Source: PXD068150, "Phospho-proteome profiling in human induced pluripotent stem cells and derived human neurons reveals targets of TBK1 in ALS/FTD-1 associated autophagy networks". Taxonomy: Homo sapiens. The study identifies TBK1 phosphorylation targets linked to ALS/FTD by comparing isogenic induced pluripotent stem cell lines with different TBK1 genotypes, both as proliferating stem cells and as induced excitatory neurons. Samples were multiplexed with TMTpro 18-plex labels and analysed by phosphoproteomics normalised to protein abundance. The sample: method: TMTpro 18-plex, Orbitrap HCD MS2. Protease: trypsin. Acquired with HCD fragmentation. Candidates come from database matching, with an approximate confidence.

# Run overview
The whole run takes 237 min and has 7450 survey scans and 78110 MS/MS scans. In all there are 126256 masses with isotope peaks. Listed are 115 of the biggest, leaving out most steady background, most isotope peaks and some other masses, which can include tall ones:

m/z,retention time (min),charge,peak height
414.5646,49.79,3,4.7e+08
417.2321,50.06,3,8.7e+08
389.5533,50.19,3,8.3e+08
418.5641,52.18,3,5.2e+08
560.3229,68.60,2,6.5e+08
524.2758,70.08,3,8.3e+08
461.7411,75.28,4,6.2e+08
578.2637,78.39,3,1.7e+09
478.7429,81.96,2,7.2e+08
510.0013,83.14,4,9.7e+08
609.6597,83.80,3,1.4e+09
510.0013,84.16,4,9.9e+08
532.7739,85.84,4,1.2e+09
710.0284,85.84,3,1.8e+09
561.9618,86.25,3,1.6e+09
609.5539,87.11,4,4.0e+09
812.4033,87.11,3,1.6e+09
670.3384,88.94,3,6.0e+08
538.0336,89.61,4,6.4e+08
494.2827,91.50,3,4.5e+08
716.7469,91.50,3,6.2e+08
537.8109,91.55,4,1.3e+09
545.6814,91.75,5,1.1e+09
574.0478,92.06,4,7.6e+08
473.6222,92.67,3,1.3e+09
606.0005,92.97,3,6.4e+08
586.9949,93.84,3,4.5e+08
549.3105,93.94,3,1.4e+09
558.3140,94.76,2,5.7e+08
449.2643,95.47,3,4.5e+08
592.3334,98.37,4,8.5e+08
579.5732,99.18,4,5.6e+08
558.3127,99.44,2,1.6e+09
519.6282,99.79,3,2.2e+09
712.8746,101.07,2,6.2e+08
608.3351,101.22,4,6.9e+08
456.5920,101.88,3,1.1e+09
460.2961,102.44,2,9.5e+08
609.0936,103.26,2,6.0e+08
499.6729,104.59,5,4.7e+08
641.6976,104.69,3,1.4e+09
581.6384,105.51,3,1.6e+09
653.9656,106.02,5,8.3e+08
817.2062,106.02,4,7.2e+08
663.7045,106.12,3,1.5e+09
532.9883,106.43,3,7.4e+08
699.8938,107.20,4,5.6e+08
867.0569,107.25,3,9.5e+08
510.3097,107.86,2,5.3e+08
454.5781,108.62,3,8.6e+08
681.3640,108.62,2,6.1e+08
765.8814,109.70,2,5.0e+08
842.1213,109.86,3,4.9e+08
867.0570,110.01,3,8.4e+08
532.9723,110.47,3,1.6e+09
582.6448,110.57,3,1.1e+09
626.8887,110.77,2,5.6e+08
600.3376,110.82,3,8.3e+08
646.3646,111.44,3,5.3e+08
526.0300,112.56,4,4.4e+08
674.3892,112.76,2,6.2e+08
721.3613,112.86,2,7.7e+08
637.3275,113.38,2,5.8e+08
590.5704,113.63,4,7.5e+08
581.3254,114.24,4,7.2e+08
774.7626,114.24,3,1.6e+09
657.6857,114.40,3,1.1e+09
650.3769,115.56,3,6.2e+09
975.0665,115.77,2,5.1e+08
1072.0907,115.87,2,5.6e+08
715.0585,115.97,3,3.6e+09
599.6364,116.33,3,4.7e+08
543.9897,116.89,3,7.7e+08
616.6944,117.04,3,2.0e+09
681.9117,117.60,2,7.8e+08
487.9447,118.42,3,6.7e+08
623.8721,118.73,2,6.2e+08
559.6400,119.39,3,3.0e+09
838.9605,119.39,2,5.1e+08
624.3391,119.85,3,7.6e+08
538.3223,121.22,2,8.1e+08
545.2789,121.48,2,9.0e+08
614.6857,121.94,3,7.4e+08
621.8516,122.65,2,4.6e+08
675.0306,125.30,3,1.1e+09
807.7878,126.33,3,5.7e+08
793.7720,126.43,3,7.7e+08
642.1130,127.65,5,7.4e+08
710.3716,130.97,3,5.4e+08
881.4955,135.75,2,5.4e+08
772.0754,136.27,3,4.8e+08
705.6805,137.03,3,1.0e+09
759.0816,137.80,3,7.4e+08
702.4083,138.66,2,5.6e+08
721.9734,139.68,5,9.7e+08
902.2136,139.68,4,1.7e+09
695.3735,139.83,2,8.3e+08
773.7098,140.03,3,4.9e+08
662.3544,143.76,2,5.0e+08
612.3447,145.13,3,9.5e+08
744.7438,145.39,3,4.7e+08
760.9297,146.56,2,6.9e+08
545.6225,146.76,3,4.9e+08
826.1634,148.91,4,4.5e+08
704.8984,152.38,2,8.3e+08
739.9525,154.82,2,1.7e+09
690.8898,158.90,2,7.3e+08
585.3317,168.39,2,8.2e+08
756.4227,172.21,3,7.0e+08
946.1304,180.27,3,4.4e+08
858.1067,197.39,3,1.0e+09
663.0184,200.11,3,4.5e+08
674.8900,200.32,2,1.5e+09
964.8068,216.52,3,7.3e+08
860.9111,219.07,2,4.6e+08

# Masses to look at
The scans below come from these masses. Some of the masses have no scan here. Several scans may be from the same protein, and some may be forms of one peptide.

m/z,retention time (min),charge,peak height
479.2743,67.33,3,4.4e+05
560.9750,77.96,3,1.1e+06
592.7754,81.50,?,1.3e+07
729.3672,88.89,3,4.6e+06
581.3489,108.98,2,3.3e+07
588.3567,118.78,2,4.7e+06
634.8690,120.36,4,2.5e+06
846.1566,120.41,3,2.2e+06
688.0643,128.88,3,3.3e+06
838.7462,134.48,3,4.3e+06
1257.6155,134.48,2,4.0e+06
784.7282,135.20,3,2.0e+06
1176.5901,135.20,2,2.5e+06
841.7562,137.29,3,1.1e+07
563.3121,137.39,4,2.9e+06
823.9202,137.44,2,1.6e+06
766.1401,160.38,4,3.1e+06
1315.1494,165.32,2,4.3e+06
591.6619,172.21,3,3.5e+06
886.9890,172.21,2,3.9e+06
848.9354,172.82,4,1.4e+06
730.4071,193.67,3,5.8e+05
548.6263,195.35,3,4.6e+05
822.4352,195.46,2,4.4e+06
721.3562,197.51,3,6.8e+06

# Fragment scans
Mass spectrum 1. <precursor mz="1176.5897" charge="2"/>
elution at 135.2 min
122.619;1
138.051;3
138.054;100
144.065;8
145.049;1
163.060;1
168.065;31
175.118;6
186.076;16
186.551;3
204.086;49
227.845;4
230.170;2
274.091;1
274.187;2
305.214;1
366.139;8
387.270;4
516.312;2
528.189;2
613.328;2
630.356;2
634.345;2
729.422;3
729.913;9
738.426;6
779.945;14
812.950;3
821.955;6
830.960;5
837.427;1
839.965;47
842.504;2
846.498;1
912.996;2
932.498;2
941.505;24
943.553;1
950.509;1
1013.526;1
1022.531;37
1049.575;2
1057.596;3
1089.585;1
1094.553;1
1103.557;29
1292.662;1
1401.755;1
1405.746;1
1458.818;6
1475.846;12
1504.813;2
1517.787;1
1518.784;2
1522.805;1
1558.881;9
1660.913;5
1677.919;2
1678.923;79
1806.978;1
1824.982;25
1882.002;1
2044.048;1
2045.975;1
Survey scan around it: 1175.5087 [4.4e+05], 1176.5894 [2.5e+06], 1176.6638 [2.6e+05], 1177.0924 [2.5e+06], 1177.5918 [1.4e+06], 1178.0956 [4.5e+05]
Assignment: [TMTpro]-N[Glycan:HexNAc2Hex2Fuc1]NTIVNELVR (very likely)
Source protein: Lysosomal alpha-glucosidase (GAA, P10253)
Fragment matches: 138.054 = HexNAc fragment; 144.065 = HexNAc fragment; 168.065 = HexNAc-2H2O; 175.118 = y1; 186.076 = HexNAc-H2O; 204.086 = HexNAc; 274.187 = y2; 305.214 = whole tag; 366.139 = HexHexNAc; 387.270 = y3; 516.312 = y4; 528.189 = Hex2HexNAc; 613.328 = y5-NH3; 630.356 = y5; 634.345 = b3; 729.422 = y6; 738.426 = Y0^2; 839.965 = Y1^2; 842.504 = y7; 846.498 = b5; 912.996 = Y1+Fuc^2; 941.505 = Y2^2; 943.553 = y8; 1022.531 = Y3^2; 1057.596 = y9; 1089.585 = b7; 1103.557 = Y4^2; 1475.846 = Y0; 1678.923 = Y1; 1824.982 = Y1+Fuc; 1882.002 = Y2; 2044.048 = Y3

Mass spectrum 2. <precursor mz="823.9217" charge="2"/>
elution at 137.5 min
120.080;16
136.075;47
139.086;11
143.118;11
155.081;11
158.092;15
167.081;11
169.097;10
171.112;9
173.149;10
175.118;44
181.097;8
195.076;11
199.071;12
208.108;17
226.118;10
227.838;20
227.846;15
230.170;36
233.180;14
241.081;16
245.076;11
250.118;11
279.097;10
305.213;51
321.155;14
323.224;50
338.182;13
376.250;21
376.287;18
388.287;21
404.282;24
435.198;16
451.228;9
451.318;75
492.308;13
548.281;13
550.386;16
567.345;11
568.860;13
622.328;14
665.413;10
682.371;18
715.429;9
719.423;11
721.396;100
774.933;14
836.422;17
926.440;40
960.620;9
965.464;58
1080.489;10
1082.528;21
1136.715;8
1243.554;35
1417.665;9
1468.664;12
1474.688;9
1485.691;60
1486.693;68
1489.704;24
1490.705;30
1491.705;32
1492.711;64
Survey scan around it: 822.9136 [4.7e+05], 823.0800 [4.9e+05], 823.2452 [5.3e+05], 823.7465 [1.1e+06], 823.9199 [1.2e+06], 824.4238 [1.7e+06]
Assignment: [TMTpro]-VYDEDVGINYR (near certain)
Source protein: DNA topoisomerase 2-alpha (TOP2A, P11388)
Fragment matches: 136.075 = immonium Y; 158.092 = y1-NH3; 175.118 = y1; 305.213 = whole tag; 321.155 = y2-NH3; 338.182 = y2; 376.287 = a1; 404.282 = b1; 435.198 = y3-NH3; 548.281 = y4-NH3; 567.345 = b2; 622.328 = y5; 682.371 = b3; 721.396 = y6; 836.422 = y7; 926.440 = b5; 965.464 = y8; 1080.489 = y9; 1082.528 = b7; 1243.554 = y10

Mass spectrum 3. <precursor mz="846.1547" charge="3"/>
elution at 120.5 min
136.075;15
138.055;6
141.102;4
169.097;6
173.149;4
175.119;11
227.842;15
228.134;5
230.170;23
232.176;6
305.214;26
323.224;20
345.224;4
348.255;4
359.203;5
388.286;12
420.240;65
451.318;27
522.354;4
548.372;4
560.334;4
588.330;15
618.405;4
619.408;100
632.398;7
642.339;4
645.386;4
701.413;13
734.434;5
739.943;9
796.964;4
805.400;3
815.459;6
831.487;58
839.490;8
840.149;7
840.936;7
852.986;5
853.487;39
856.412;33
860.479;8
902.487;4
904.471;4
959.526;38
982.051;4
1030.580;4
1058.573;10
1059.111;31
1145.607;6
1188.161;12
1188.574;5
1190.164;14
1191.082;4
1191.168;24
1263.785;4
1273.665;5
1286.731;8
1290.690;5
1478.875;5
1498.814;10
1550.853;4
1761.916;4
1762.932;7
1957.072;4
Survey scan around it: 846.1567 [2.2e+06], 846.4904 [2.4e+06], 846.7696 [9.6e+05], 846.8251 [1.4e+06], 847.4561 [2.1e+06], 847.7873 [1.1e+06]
Assignment: [TMTpro]-DPALNSGVSQK[TMTpro]PDPAK[TMTpro] (near certain)
Source protein: DNA topoisomerase 2-alpha (TOP2A, P11388)
Fragment matches: 141.102 = int PA-CO; 169.097 = int PA; 228.134 = int LN; 305.214 = whole tag; 420.240 = b1; 451.318 = y1; 522.354 = y2; 560.334 = a3; 588.330 = b3; 619.408 = y3; 632.398 = y6^2; 645.386 = int K[TMTpro]PD; 701.413 = b4; 734.434 = y4; 739.943 = y8^2; 815.459 = b5; 831.487 = y5; 840.149 = precursor-H2O^3; 852.986 = y11-NH3^2; 853.487 = b11^2; 902.487 = b6; 1030.580 = a8; 1058.573 = b8; 1059.111 = y15^2; 1145.607 = b9; 1263.785 = y6; 1273.665 = b10; 1478.875 = y8

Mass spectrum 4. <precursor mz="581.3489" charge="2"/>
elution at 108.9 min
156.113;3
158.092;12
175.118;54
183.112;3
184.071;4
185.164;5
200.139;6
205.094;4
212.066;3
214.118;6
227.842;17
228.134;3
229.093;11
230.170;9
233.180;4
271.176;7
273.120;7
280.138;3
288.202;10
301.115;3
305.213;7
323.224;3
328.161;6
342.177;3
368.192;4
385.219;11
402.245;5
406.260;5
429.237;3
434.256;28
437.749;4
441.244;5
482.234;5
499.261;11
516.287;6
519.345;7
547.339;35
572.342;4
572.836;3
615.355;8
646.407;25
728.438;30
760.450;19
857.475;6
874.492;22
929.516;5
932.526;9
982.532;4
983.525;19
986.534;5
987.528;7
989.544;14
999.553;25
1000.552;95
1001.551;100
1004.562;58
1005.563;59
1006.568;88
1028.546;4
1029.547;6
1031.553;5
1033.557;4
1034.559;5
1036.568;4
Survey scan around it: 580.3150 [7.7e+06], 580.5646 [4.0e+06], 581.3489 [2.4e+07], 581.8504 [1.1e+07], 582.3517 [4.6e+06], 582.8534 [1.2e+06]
Assignment: [TMTpro]-EIVNNIR (very likely); alternatively [TMTpro]-EIVNNLR (long shot)
The sequence fits with Ile and with Leu.
Source protein: DNA topoisomerase 2-alpha (TOP2A, P11388) (or a close relative)
Fragment matches (top candidate): 158.092 = y1-NH3; 175.118 = y1; 271.176 = y2-NH3; 288.202 = y2; 305.213 = whole tag; 328.161 = int VNN; 342.177 = int NNI; 385.219 = y3-NH3; 402.245 = y3; 406.260 = a1; 434.256 = b1; 441.244 = int IVNN; 499.261 = y4-NH3; 516.287 = y4; 519.345 = a2; 547.339 = b2; 572.342 = precursor-H2O^2; 572.836 = precursor-NH3^2; 615.355 = y5; 646.407 = b3; 728.438 = y6; 760.450 = b4; 874.492 = b5

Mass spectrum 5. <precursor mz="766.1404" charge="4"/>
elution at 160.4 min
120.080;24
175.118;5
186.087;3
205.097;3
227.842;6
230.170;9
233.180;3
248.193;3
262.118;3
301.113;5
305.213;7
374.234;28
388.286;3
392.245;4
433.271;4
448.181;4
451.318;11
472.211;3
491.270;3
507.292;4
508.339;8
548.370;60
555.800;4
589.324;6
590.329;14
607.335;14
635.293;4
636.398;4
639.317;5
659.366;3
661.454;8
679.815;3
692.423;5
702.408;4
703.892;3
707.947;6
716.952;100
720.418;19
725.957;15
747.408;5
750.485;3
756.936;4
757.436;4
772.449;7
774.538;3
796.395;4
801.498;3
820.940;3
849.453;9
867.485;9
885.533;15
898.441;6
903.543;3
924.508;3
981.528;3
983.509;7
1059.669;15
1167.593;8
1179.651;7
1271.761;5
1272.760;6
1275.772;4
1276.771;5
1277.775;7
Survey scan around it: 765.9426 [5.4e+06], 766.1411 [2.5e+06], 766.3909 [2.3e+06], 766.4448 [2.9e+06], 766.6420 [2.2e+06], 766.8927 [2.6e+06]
Assignment: [TMTpro]-QSSIFGGADVGFSGGIPS[Phospho]PDK[TMTpro]GHR (near certain)
Source protein: UV radiation resistance-associated gene protein (UVRAG, Q9P2Y5)
Fragment matches: 120.080 = immonium F; 175.118 = y1; 186.087 = int GGA; 262.118 = int FGG; 301.113 = int GGAD; 305.213 = whole tag; 433.271 = b1; 507.292 = y6^2; 589.324 = b3-H2O; 590.329 = y8-H3PO4^2; 607.335 = b3; 639.317 = y8^2; 692.423 = a4; 702.408 = b4-H2O; 703.892 = y11-H3PO4^2; 720.418 = b4; 747.408 = y12-H3PO4^2; 796.395 = y12^2; 801.498 = y4; 820.940 = y13-H3PO4^2; 849.453 = y14-H3PO4^2; 867.485 = b5; 898.441 = y14^2; 924.508 = b6; 981.528 = b7; 1167.593 = b9; 1179.651 = y8-H3PO4

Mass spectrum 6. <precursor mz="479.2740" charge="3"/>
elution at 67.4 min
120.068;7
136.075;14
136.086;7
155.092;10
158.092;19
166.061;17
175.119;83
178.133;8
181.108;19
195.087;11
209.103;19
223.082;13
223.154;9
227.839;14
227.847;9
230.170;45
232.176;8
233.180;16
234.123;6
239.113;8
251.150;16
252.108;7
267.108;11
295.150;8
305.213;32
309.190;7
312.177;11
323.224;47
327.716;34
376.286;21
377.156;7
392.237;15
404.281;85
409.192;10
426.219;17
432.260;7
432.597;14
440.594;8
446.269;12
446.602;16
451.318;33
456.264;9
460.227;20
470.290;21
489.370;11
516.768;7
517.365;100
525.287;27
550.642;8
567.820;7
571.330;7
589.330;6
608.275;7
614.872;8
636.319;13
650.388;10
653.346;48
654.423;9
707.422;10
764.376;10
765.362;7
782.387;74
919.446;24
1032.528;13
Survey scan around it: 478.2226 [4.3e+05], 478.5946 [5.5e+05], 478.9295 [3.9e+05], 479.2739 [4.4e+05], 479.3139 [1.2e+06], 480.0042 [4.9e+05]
Assignment: [TMTpro]-VIHEQVNHR (near certain)
Source protein: DNA topoisomerase 2-alpha (TOP2A, P11388)
Fragment matches: 158.092 = y1-NH3; 175.119 = y1; 223.154 = int IH-CO; 239.113 = int HE-CO; 251.150 = int IH; 252.108 = int NH; 267.108 = int HE; 295.150 = y2-NH3; 305.213 = whole tag; 312.177 = y2; 327.716 = b3^2; 376.286 = a1; 392.237 = b4^2; 404.281 = b1; 409.192 = y3-NH3; 426.219 = y3; 456.264 = b5^2; 460.227 = y7^2; 489.370 = a2; 516.768 = y8^2; 517.365 = b2; 525.287 = y4; 636.319 = y5-NH3; 653.346 = y5; 654.423 = b3; 764.376 = y6-H2O; 765.362 = y6-NH3; 782.387 = y6; 919.446 = y7; 1032.528 = y8

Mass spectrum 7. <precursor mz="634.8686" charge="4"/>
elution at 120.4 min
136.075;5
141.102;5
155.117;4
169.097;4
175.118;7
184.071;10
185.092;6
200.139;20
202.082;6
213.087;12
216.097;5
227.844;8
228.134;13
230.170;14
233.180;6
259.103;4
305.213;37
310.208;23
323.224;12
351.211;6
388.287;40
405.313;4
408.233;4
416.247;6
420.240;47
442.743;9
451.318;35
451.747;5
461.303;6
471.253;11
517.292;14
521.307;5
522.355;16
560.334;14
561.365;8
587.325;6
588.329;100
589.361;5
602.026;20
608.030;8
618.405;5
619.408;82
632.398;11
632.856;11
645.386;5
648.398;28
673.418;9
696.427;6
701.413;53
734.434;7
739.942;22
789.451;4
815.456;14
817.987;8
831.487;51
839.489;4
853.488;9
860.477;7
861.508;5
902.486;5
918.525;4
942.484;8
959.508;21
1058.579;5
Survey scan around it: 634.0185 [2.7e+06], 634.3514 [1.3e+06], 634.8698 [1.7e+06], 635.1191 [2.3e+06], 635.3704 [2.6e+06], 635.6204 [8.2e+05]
The same neutral mass as scan 3, in a different charge state and at about the same time. The peaks in common include scan 3's b11^2, y1, y2, y3, y4, y5, y6^2 and y8^2.
Assignment: [TMTpro]-DPALNSGVSQK[TMTpro]PDPAK[TMTpro] (near certain)
Source protein: DNA topoisomerase 2-alpha (TOP2A, P11388)
Fragment matches: 141.102 = int PA-CO; 169.097 = int PA; 184.071 = int NS-H2O; 185.092 = int PD-CO; 200.139 = int LN-CO; 202.082 = int NS; 213.087 = int PD; 216.097 = int SQ; 228.134 = int LN; 259.103 = int NSG; 305.213 = whole tag; 310.208 = y3^2; 416.247 = y5^2; 420.240 = b1; 451.318 = y1; 517.292 = b2; 522.355 = y2; 560.334 = a3; 561.365 = int QK[TMTpro]; 588.329 = b3; 619.408 = y3; 632.398 = y6^2; 645.386 = int K[TMTpro]PD; 648.398 = int SQK[TMTpro]; 673.418 = a4; 696.427 = y7^2; 701.413 = b4; 734.434 = y4; 739.942 = y8^2; 815.456 = b5; 817.987 = y10^2; 831.487 = y5; 853.488 = b11^2; 861.508 = y11^2; 902.486 = b6; 918.525 = y12^2; 942.484 = b7-NH3; 959.508 = b7; 1058.579 = b8

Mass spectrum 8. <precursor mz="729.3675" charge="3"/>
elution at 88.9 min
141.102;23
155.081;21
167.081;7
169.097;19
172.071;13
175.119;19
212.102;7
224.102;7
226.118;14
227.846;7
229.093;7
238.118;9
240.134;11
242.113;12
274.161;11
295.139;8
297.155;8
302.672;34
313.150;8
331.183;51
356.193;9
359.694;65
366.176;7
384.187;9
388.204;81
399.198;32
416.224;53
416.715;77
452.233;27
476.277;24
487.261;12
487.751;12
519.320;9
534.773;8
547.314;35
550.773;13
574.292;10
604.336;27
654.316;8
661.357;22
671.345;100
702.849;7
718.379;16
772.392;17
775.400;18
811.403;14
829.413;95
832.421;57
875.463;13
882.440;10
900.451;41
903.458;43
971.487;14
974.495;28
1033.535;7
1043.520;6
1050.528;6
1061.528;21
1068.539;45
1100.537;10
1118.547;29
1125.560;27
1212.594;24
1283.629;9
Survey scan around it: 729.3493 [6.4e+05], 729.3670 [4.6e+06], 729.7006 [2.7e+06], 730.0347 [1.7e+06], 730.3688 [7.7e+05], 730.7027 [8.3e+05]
Assignment: [TMTpro]-GGGAGGGGGAASGPAAGTPSAPGSR (near certain)
Source protein: Y-box-binding protein 2 (YBX2, Q9Y2T7)
Fragment matches: 141.102 = int PA-CO; 155.081 = int GP; 169.097 = int PA; 172.071 = int GGG; 175.119 = y1; 224.102 = int SGP-H2O; 226.118 = int GPA; 229.093 = int GGGG; 240.134 = int PAA; 242.113 = int SGP; 297.155 = int GPAA; 313.150 = int ASGP; 399.198 = y4-NH3; 416.224 = y4; 476.277 = b3; 487.261 = y5; 519.320 = a4; 534.773 = y12^2; 547.314 = b4; 574.292 = y6; 604.336 = b5; 654.316 = y7-NH3; 661.357 = b6; 671.345 = y7; 718.379 = b7; 772.392 = y8; 775.400 = b8; 811.403 = y9-H2O; 829.413 = y9; 832.421 = b9; 875.463 = a10; 882.440 = y10-H2O; 900.451 = y10; 903.458 = b10; 971.487 = y11; 974.495 = b11; 1033.535 = a12; 1043.520 = b12-H2O; 1050.528 = y12-H2O; 1061.528 = b12; 1068.539 = y12; 1100.537 = b13-H2O; 1118.547 = b13; 1125.560 = y13; 1212.594 = y14; 1283.629 = y15

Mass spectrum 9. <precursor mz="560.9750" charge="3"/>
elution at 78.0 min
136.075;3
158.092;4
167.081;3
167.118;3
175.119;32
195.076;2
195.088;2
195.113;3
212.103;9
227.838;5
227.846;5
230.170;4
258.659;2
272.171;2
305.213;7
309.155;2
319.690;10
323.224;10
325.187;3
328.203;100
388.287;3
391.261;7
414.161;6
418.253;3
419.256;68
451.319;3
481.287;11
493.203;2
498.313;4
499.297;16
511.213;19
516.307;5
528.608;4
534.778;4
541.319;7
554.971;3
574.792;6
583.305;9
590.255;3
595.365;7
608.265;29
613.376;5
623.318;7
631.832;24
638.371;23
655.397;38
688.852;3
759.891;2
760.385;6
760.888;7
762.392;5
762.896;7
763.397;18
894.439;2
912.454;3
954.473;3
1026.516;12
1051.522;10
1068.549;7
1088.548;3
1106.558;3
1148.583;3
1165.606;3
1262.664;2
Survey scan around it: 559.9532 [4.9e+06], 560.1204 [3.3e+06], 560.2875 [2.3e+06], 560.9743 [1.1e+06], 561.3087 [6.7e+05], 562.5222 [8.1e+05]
Assignment: [TMTpro]-NPPPNSDPNLRR (very likely)
Source protein: Far upstream element-binding protein 3 (FUBP3, Q96I24)
Fragment matches: 158.092 = y1-NH3; 167.118 = int PP-CO; 175.119 = y1; 195.113 = int PP; 212.103 = int PN; 305.213 = whole tag; 309.155 = int PPN; 319.690 = y5-NH3^2; 325.187 = int PNL; 328.203 = y5^2; 391.261 = a1; 414.161 = int PNSD; 419.256 = b1; 481.287 = int PNLR; 511.213 = int PPNSD; 516.307 = b2; 534.778 = y9^2; 541.319 = y4-NH3; 554.971 = precursor-H2O^3; 574.792 = y10-NH3^2; 583.305 = y10^2; 608.265 = int PPPNSD; 623.318 = y11-NH3^2; 631.832 = y11^2; 638.371 = y5-NH3; 655.397 = y5; 954.473 = y8-NH3; 1026.516 = b7; 1051.522 = y9-NH3; 1068.549 = y9; 1148.583 = y10-NH3; 1165.606 = y10; 1262.664 = y11

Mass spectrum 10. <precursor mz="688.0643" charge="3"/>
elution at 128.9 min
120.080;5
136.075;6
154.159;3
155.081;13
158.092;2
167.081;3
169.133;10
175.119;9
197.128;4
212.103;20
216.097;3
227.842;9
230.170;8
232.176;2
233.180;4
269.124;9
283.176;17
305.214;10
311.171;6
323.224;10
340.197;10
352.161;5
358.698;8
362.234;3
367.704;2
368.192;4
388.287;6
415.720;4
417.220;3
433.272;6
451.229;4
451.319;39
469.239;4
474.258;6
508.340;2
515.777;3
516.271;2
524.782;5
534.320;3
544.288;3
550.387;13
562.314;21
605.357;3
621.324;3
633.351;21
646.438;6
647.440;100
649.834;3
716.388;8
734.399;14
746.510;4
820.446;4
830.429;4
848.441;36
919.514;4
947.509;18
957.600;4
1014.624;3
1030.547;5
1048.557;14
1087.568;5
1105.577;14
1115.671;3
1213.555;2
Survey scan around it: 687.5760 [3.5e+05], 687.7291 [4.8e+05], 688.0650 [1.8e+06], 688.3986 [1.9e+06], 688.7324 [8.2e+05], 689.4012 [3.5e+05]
Assignment: [TMTpro]-GAEATNVTGPGGVPVK[TMTpro] (near certain)
Source protein: Y-box-binding protein 2 (YBX2, Q9Y2T7)
Fragment matches: 155.081 = int GP; 169.133 = int VP-CO; 197.128 = int VP; 212.103 = int GPG; 216.097 = int TN; 269.124 = int GPGG; 305.214 = whole tag; 311.171 = int PGGV; 362.234 = b1; 433.272 = b2; 451.319 = y1; 534.320 = a3; 550.387 = y2; 562.314 = b3; 605.357 = a4; 633.351 = b4; 647.440 = y3; 716.388 = b5-H2O; 734.399 = b5; 746.510 = y4; 820.446 = a6; 830.429 = b6-H2O; 848.441 = b6; 919.514 = a7; 947.509 = b7; 957.600 = y7; 1014.624 = y8; 1030.547 = b8-H2O; 1048.557 = b8; 1087.568 = b9-H2O; 1105.577 = b9; 1115.671 = y9

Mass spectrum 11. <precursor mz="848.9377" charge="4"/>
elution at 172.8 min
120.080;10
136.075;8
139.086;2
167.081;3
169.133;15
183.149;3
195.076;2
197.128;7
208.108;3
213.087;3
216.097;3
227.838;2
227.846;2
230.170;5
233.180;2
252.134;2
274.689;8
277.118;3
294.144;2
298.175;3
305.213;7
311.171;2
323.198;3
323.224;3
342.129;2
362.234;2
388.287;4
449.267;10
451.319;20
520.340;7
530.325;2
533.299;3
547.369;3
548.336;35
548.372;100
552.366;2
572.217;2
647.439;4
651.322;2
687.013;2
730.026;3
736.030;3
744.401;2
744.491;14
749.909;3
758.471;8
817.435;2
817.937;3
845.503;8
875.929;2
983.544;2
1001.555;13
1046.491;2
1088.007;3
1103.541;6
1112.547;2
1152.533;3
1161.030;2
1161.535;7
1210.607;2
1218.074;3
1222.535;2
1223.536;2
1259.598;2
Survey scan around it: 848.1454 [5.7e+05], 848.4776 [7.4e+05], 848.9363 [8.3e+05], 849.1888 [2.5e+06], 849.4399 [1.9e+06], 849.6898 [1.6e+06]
Assignment: [TMTpro]-GSVPLSSS[Phospho]PPATHFPDETEITNPVPK[TMTpro] (toss-up); alternatively [TMTpro]-GSVPLSS[Phospho]SPPATHFPDETEITNPVPK[TMTpro] (long shot)
These differ only in where the modification sits.
Source protein: DNA topoisomerase 2-alpha (TOP2A, P11388), if the peptide is right
Fragment matches (top candidate): 120.080 = immonium F; 169.133 = int VP-CO; 197.128 = int VP; 213.087 = int PD; 216.097 = int TN; 274.689 = y2^2; 298.175 = int PLS; 305.213 = whole tag; 311.171 = int NPV; 342.129 = int PDE; 362.234 = b1; 449.267 = b2; 451.319 = y1; 520.340 = a3; 530.325 = b3-H2O; 548.336 = b3; 548.372 = y2; 572.217 = int PDETE; 647.439 = y3; 651.322 = int PPATHF; 744.491 = y4; 758.471 = b5; 845.503 = b6; 1001.555 = b8-H3PO4; 1161.030 = b19^2

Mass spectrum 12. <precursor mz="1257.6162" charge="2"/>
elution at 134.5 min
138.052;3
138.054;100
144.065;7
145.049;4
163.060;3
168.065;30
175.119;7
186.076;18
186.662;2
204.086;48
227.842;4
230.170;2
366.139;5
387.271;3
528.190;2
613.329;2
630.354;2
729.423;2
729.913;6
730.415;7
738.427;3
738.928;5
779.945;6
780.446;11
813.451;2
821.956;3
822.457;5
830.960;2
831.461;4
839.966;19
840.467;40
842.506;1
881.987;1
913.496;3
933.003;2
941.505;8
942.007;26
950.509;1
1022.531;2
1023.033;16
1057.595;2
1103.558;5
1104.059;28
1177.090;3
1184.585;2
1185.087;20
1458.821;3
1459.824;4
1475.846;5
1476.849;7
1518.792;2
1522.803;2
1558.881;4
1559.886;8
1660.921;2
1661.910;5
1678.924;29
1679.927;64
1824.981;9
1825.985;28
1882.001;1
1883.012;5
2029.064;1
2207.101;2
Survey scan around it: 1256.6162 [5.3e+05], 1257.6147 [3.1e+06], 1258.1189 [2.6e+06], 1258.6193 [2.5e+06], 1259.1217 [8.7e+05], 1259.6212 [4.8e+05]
Assignment: [TMTpro]-N[Glycan:HexNAc2Hex3Fuc1]NTIVNELVR (very likely)
Source protein: Lysosomal alpha-glucosidase (GAA, P10253)
Fragment matches: 138.054 = HexNAc fragment; 144.065 = HexNAc fragment; 168.065 = HexNAc-2H2O; 175.119 = y1; 186.076 = HexNAc-H2O; 204.086 = HexNAc; 366.139 = HexHexNAc; 387.271 = y3; 528.190 = Hex2HexNAc; 613.329 = y5-NH3; 630.354 = y5; 729.423 = y6; 738.427 = Y0^2; 738.928 = Y0^2 M+1; 839.966 = Y1^2; 842.506 = y7; 941.505 = Y2^2; 1022.531 = Y3^2; 1057.595 = y9; 1103.558 = Y4^2; 1184.585 = Y5^2; 1475.846 = Y0; 1476.849 = Y0 M+1; 1678.924 = Y1; 1824.981 = Y1+Fuc; 1882.001 = Y2

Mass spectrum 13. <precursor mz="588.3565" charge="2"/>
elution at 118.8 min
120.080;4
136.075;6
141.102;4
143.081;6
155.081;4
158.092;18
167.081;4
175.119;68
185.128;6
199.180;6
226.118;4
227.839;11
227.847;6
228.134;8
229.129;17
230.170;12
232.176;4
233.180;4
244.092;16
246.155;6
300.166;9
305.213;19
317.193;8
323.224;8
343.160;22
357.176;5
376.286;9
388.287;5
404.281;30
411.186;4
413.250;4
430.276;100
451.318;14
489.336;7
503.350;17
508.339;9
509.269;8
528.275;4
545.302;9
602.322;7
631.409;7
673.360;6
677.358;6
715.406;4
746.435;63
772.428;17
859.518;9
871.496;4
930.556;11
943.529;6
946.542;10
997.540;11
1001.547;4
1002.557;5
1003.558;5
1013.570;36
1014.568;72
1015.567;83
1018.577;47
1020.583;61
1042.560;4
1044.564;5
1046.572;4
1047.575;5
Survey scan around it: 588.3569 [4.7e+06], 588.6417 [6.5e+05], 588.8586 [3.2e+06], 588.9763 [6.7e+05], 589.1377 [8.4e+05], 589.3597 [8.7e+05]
Assignment: [TMTpro]-VVQDLAAR (near certain)
Source protein: Laminin subunit beta-2 (LAMB2, P55268)
Fragment matches: 143.081 = int AA; 158.092 = y1-NH3; 175.119 = y1; 185.128 = int LA; 228.134 = int VQ; 229.129 = y2-NH3; 244.092 = int QD; 246.155 = y2; 300.166 = y3-NH3; 305.213 = whole tag; 317.193 = y3; 343.160 = int VQD; 357.176 = int QDL; 376.286 = a1; 404.281 = b1; 413.250 = y4-NH3; 430.276 = y4; 503.350 = b2; 528.275 = y5-NH3; 545.302 = y5; 631.409 = b3; 673.360 = y6; 746.435 = b4; 772.428 = y7; 859.518 = b5; 930.556 = b6

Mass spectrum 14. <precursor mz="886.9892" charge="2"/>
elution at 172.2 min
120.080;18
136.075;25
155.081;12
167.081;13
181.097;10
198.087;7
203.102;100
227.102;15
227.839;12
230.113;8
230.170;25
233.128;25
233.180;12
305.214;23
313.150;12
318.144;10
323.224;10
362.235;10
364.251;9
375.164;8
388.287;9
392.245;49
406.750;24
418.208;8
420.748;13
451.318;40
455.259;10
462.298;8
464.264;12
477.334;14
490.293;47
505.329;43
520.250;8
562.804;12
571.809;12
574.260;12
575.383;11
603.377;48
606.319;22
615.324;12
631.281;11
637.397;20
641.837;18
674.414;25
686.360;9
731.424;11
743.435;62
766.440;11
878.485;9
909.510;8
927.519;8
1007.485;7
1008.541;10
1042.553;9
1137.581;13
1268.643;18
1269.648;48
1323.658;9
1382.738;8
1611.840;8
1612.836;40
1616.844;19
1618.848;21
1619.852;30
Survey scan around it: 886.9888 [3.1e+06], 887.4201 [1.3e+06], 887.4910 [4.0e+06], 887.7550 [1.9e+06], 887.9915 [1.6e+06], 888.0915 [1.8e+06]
Assignment: [TMTpro]-SLPEFEEWK[TMTpro] (near certain)
Source protein: DNA topoisomerase 2-alpha (TOP2A, P11388)
Fragment matches: 120.080 = immonium F; 305.214 = whole tag; 364.251 = a1; 392.245 = b1; 451.318 = y1; 477.334 = a2; 505.329 = b2; 637.397 = y2; 731.424 = b4; 766.440 = y3; 878.485 = b5; 1042.553 = y5; 1268.643 = y7

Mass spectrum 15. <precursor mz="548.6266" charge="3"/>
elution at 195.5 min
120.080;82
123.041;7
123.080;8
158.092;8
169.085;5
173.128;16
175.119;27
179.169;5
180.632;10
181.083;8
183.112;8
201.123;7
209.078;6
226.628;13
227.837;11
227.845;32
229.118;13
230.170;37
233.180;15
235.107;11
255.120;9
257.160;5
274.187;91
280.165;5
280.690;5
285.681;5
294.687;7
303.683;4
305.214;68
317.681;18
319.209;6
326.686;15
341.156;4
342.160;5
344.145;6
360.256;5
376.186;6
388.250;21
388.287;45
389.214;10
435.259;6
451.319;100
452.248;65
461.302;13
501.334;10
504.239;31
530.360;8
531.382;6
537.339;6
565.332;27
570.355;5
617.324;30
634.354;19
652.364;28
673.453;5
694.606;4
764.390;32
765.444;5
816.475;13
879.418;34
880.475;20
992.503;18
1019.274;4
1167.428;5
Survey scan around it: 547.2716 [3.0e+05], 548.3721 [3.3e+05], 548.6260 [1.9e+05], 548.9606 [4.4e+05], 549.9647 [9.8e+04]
Assignment: [TMTpro]-M[Oxidation]LSLDFLDDVR (near certain)
Source protein: Signal peptidase complex catalytic subunit SEC11A (SEC11A, P67812)
Fragment matches: 120.080 = immonium F; 158.092 = y1-NH3; 173.128 = int LS-CO; 175.119 = y1; 183.112 = int LS-H2O; 201.123 = int LS; 229.118 = int LD; 257.160 = y2-NH3; 274.187 = y2; 305.214 = whole tag; 344.145 = int LDD; 376.186 = int LDF; 389.214 = y3; 452.248 = b1; 501.334 = b2-CH4SO; 504.239 = y4; 537.339 = a2; 565.332 = b2; 617.324 = y5; 634.354 = b3-H2O; 652.364 = b3; 764.390 = y6; 765.444 = b4; 816.475 = b5-CH4SO; 879.418 = y7; 880.475 = b5; 992.503 = y8

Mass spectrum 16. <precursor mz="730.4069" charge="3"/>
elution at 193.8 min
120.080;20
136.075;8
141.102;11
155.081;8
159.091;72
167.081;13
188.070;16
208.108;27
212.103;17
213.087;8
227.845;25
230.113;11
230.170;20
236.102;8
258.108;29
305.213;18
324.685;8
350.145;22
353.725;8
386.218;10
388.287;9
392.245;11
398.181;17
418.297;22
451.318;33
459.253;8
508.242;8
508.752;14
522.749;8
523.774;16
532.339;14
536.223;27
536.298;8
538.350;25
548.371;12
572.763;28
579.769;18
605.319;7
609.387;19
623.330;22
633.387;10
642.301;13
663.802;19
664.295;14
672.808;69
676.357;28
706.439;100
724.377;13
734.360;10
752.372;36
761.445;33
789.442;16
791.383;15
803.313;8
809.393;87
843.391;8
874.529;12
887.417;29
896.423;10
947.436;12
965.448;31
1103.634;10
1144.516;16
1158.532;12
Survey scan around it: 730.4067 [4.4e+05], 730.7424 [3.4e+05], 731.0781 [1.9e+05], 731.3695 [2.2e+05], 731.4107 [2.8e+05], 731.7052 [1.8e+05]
Assignment: [TMTpro]-SNS[Phospho]TIQEILIPASK[TMTpro] (likely); alternatively [TMTpro]-SNST[Phospho]IQEILIPASK[TMTpro] (long shot)
These differ only in where the modification sits.
Source protein: Far upstream element-binding protein 3 (FUBP3, Q96I24)
Fragment matches (top candidate): 305.213 = whole tag; 353.725 = y4^2; 392.245 = b1; 451.318 = y1; 538.350 = y2; 609.387 = y3; 676.357 = b4-H3PO4; 706.439 = y4; 789.442 = b5-H3PO4; 887.417 = b5; 1144.516 = b7

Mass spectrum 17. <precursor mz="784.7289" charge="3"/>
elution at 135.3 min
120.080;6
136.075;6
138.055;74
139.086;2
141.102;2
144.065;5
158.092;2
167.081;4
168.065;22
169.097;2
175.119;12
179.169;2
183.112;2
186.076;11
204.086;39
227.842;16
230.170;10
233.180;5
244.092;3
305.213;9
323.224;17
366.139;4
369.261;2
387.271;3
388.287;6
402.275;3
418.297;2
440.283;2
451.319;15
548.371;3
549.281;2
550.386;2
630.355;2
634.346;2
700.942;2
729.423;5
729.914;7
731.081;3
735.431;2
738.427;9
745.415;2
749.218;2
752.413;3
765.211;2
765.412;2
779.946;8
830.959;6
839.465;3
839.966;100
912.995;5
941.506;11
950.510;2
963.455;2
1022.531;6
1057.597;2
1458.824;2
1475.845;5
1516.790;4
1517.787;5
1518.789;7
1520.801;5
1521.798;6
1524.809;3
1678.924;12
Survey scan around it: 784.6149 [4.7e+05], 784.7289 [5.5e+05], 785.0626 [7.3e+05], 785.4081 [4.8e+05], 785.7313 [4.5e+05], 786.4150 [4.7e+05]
Assignment: [TMTpro]-N[Glycan:HexNAc2Hex2Fuc1]NTIVNELVR (very likely)
Source protein: Lysosomal alpha-glucosidase (GAA, P10253)
Fragment matches: 138.055 = HexNAc fragment; 144.065 = HexNAc fragment; 158.092 = y1-NH3; 168.065 = HexNAc-2H2O; 175.119 = y1; 186.076 = HexNAc-H2O; 204.086 = HexNAc; 244.092 = int NE; 305.213 = whole tag; 366.139 = HexHexNAc; 369.261 = y3-H2O; 387.271 = y3; 630.355 = y5; 634.346 = b3; 729.423 = y6; 738.427 = Y0^2; 839.966 = Y1^2; 912.995 = Y1+Fuc^2; 941.506 = Y2^2; 1022.531 = Y3^2; 1057.597 = y9; 1475.845 = Y0; 1678.924 = Y1

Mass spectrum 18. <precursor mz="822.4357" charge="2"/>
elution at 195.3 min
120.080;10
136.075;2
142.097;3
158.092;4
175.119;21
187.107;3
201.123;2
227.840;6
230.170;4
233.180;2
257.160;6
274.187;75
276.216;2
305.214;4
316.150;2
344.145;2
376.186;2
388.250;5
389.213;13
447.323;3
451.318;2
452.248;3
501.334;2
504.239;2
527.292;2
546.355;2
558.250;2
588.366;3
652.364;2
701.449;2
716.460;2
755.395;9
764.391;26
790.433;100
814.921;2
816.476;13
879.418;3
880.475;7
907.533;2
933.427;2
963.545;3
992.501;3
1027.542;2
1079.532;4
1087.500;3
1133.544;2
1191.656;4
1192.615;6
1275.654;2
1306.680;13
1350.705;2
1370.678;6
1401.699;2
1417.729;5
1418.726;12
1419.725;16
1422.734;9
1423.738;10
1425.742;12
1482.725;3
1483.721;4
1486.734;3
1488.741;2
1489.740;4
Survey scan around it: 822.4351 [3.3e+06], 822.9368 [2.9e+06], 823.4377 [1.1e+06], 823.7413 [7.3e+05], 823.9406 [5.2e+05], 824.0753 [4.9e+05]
The same neutral mass as scan 15, in a different charge state and at about the same time. Recurring here: scan 15's b5, y1, y2, y3, y4, y6, y7 and y8.
Assignment: [TMTpro]-M[Oxidation]LSLDFLDDVR (near certain)
Source protein: Signal peptidase complex catalytic subunit SEC11A (SEC11A, P67812)
Fragment matches: 120.080 = immonium F; 158.092 = y1-NH3; 175.119 = y1; 257.160 = y2-NH3; 274.187 = y2; 305.214 = whole tag; 316.150 = int SLD; 344.145 = int LDD; 376.186 = int LDF; 389.213 = y3; 452.248 = b1; 501.334 = b2-CH4SO; 504.239 = y4; 588.366 = b3-CH4SO; 652.364 = b3; 701.449 = b4-CH4SO; 764.391 = y6; 790.433 = precursor-CH4SO^2; 816.476 = b5-CH4SO; 879.418 = y7; 880.475 = b5; 963.545 = b6-CH4SO; 992.501 = y8; 1027.542 = b6; 1079.532 = y9; 1191.656 = b8-CH4SO; 1192.615 = y10; 1306.680 = b9-CH4SO; 1370.678 = b9

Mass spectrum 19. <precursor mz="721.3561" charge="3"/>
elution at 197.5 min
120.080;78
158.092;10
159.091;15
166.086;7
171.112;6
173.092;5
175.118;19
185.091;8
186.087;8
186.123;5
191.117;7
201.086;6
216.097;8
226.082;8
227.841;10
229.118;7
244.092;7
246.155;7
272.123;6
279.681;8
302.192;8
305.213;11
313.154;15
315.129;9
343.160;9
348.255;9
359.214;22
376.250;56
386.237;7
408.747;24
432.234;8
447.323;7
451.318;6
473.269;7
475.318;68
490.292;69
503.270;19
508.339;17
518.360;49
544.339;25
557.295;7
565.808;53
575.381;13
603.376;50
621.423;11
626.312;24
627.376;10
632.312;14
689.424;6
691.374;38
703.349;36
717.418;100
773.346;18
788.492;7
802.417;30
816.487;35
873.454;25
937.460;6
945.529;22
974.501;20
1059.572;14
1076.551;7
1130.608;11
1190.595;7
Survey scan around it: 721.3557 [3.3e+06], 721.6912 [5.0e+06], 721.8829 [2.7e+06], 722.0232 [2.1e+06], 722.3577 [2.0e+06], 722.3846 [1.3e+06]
Assignment: no peptide assigned

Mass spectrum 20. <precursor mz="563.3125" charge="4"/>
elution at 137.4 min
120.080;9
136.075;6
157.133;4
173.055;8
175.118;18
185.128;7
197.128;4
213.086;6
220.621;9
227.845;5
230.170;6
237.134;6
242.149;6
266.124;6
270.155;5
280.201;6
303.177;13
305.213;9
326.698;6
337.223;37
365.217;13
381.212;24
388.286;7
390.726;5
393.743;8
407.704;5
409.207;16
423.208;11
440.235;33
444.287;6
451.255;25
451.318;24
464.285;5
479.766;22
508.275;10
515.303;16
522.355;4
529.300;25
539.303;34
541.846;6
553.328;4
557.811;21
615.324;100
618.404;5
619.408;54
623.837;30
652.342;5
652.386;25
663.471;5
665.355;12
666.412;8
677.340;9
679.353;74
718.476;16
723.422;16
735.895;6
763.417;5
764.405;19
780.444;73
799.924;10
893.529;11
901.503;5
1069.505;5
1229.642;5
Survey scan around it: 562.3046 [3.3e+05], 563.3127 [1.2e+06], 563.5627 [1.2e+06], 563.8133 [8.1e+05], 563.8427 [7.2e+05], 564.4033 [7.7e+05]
Assignment: [TMTpro]-RPLDDGVGN[Deamidated]QLGALVHQR (near certain)
Source protein: Far upstream element-binding protein 3 (FUBP3, Q96I24)
Fragment matches: 157.133 = int AL-CO; 173.055 = int DG; 175.118 = y1; 185.128 = int AL; 220.621 = y3^2; 237.134 = int VH; 242.149 = int QL; 266.124 = int HQ; 270.155 = y4^2; 303.177 = y2; 305.213 = whole tag; 326.698 = y5^2; 390.726 = y7^2; 393.743 = b4^2; 423.208 = y3-NH3; 440.235 = y3; 451.255 = b5^2; 479.766 = b6^2; 529.300 = b7^2; 539.303 = y4; 557.811 = b8^2; 615.324 = b9^2; 652.386 = y5; 679.353 = b10^2; 723.422 = y6; 735.895 = b11^2; 763.417 = y7-NH3; 764.405 = b12^2; 780.444 = y7; 799.924 = b13^2; 893.529 = y8; 901.503 = b5; 1229.642 = b9

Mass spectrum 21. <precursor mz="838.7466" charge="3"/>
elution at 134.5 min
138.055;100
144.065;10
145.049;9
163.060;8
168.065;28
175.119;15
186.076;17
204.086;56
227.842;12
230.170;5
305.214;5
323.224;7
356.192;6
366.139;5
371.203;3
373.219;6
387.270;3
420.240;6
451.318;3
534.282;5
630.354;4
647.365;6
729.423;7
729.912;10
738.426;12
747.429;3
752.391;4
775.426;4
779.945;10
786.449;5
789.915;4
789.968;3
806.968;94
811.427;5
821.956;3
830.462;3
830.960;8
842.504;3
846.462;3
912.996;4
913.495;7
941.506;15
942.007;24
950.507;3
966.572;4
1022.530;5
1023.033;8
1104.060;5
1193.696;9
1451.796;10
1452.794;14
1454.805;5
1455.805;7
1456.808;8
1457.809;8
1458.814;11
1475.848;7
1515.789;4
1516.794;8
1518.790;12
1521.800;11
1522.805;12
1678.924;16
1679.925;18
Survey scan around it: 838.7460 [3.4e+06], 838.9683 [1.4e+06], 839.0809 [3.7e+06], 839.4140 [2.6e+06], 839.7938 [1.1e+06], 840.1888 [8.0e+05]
Assignment: [TMTpro]-N[Glycan:HexNAc2Hex3Fuc1]NTIVNELVR (very likely)
Source protein: Lysosomal alpha-glucosidase (GAA, P10253)
Fragment matches: 138.055 = HexNAc fragment; 144.065 = HexNAc fragment; 168.065 = HexNAc-2H2O; 175.119 = y1; 186.076 = HexNAc-H2O; 204.086 = HexNAc; 305.214 = whole tag; 366.139 = HexHexNAc; 387.270 = y3; 630.354 = y5; 729.423 = y6; 738.426 = Y0^2; 747.429 = b4; 842.504 = y7; 912.996 = Y1+Fuc^2; 913.495 = Y1+Fuc^2 M+1; 941.506 = Y2^2; 942.007 = Y2^2 M+1; 1022.530 = Y3^2; 1023.033 = Y3^2 M+1; 1475.848 = Y0; 1678.924 = Y1; 1679.925 = Y1 M+1

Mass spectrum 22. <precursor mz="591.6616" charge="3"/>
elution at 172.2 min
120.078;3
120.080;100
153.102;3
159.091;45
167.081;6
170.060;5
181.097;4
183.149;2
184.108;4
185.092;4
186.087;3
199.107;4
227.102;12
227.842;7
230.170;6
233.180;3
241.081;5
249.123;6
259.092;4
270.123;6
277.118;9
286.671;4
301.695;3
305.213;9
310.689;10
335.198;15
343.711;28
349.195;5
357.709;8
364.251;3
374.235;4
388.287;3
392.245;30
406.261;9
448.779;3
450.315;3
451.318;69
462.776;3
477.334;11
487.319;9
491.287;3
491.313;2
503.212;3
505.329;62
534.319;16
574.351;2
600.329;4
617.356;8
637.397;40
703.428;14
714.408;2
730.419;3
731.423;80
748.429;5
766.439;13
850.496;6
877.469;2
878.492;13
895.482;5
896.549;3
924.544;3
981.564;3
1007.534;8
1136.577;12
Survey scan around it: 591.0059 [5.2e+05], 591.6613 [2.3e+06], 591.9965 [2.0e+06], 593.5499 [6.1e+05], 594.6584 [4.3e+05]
Same neutral mass as scan 14, in a different charge state and at about the same time. The peaks in common include scan 14's b1, b2, b4, b5, y1, y2 and y3.
Assignment: [TMTpro]-SLPEFEEWK[TMTpro] (near certain)
Source protein: DNA topoisomerase 2-alpha (TOP2A, P11388)
Fragment matches: 120.080 = immonium F; 159.091 = immonium W; 199.107 = int PE-CO; 227.102 = int PE; 241.081 = int EE-H2O; 249.123 = int EF-CO; 259.092 = int EE; 277.118 = int EF; 305.213 = whole tag; 310.689 = y2-NH3^2; 364.251 = a1; 392.245 = b1; 451.318 = y1; 477.334 = a2; 487.319 = b2-H2O; 503.212 = int PEFE; 505.329 = b2; 637.397 = y2; 703.428 = a4; 731.423 = b4; 748.429 = y3-H2O; 766.439 = y3; 850.496 = a5; 877.469 = y4-H2O; 878.492 = b5; 895.482 = y4; 1007.534 = b6; 1136.577 = b7

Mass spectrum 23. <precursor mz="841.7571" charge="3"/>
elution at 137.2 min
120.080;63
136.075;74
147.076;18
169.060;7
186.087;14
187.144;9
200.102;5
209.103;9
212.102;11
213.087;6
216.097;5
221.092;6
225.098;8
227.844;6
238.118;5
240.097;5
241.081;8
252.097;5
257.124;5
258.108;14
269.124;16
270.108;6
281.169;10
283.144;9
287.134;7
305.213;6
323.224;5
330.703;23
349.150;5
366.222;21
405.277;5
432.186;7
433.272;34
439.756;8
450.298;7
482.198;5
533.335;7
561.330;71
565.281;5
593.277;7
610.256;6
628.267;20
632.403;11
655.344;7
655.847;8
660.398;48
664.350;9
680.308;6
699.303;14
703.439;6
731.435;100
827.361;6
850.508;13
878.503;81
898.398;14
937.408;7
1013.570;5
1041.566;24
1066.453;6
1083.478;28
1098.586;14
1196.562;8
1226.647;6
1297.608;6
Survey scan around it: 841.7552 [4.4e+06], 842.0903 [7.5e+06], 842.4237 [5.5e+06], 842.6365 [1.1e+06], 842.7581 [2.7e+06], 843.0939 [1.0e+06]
Assignment: [TMTpro]-QQVAFYGQTLGQAQAHSQEQ (near certain)
Source protein: Far upstream element-binding protein 3 (FUBP3, Q96I24)
Fragment matches: 120.080 = immonium F; 136.075 = immonium Y; 147.076 = y1; 186.087 = int GQ; 200.102 = int QA; 209.103 = int AH; 216.097 = int SQ; 221.092 = int YG; 225.098 = int HS; 257.124 = int GQA; 258.108 = y2-H2O; 269.124 = int GQT-H2O; 287.134 = int GQT; 305.213 = whole tag; 349.150 = int YGQ; 405.277 = a1; 433.272 = b1; 482.198 = int HSQE; 533.335 = a2; 561.330 = b2; 610.256 = y5-H2O; 628.267 = y5; 632.403 = a3; 660.398 = b3; 699.303 = y6; 703.439 = a4; 731.435 = b4; 827.361 = y7; 850.508 = a5; 878.503 = b5; 898.398 = y8; 1013.570 = a6; 1041.566 = b6; 1066.453 = y10-NH3; 1083.478 = y10; 1098.586 = b7; 1196.562 = y11; 1226.647 = b8; 1297.608 = y12

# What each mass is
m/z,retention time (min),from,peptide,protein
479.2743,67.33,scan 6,[TMTpro]-VIHEQVNHR,TOP2A
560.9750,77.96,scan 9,[TMTpro]-NPPPNSDPNLRR,FUBP3
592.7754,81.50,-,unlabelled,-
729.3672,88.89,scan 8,[TMTpro]-GGGAGGGGGAASGPAAGTPSAPGSR,YBX2
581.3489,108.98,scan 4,[TMTpro]-EIVNNIR,TOP2A (or a close relative)
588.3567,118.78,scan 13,[TMTpro]-VVQDLAAR,LAMB2
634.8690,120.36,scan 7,[TMTpro]-DPALNSGVSQK[TMTpro]PDPAK[TMTpro],TOP2A
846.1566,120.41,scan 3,[TMTpro]-DPALNSGVSQK[TMTpro]PDPAK[TMTpro],TOP2A
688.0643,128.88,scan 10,[TMTpro]-GAEATNVTGPGGVPVK[TMTpro],YBX2
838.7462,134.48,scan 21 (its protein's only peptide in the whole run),[TMTpro]-N[Glycan:HexNAc2Hex3Fuc1]NTIVNELVR,GAA (rests on one peptide)
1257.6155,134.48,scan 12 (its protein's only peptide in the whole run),[TMTpro]-N[Glycan:HexNAc2Hex3Fuc1]NTIVNELVR,GAA (rests on one peptide)
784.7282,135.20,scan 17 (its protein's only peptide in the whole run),[TMTpro]-N[Glycan:HexNAc2Hex2Fuc1]NTIVNELVR,GAA (rests on one peptide)
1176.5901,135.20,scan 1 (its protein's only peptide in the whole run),[TMTpro]-N[Glycan:HexNAc2Hex2Fuc1]NTIVNELVR,GAA (rests on one peptide)
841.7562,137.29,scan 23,[TMTpro]-QQVAFYGQTLGQAQAHSQEQ,FUBP3
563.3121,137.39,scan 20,[TMTpro]-RPLDDGVGN[Deamidated]QLGALVHQR,FUBP3
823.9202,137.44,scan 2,[TMTpro]-VYDEDVGINYR,TOP2A
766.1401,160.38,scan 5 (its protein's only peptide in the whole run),[TMTpro]-QSSIFGGADVGFSGGIPS[Phospho]PDK[TMTpro]GHR,UVRAG (rests on one peptide)
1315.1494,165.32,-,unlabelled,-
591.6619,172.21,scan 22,[TMTpro]-SLPEFEEWK[TMTpro],TOP2A
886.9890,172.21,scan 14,[TMTpro]-SLPEFEEWK[TMTpro],TOP2A
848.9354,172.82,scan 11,[TMTpro]-GSVPLSSS[Phospho]PPATHFPDETEITNPVPK[TMTpro] (uncertain),"TOP2A, if the peptide is right"
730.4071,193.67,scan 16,[TMTpro]-SNS[Phospho]TIQEILIPASK[TMTpro] (site uncertain),FUBP3
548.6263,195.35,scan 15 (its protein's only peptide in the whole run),[TMTpro]-M[Oxidation]LSLDFLDDVR,SEC11A (rests on one peptide)
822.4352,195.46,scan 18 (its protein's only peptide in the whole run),[TMTpro]-M[Oxidation]LSLDFLDDVR,SEC11A (rests on one peptide)
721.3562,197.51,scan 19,unlabelled,-

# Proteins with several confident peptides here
- Scans 2, 3, 4, 6, 7, 14 and 22: 5 peptides of DNA topoisomerase 2-alpha (TOP2A, P11388). These scans cover residues 63-73, 288-296, 591-599, 871-877 and 1444-1459 of its 1531 residues. 1 of the peptides could also come from a close relative. Scan 11 may belong here too.
- Scans 8 and 10: 2 peptides of Y-box-binding protein 2 (YBX2, Q9Y2T7). These scans cover residues 40-64 and 154-169 of its 364 residues.
- Scans 9, 16, 20 and 23: 4 peptides of Far upstream element-binding protein 3 (FUBP3, Q96I24). These scans cover residues 58-75, 160-173, 393-404 and 553-572 of its 572 residues.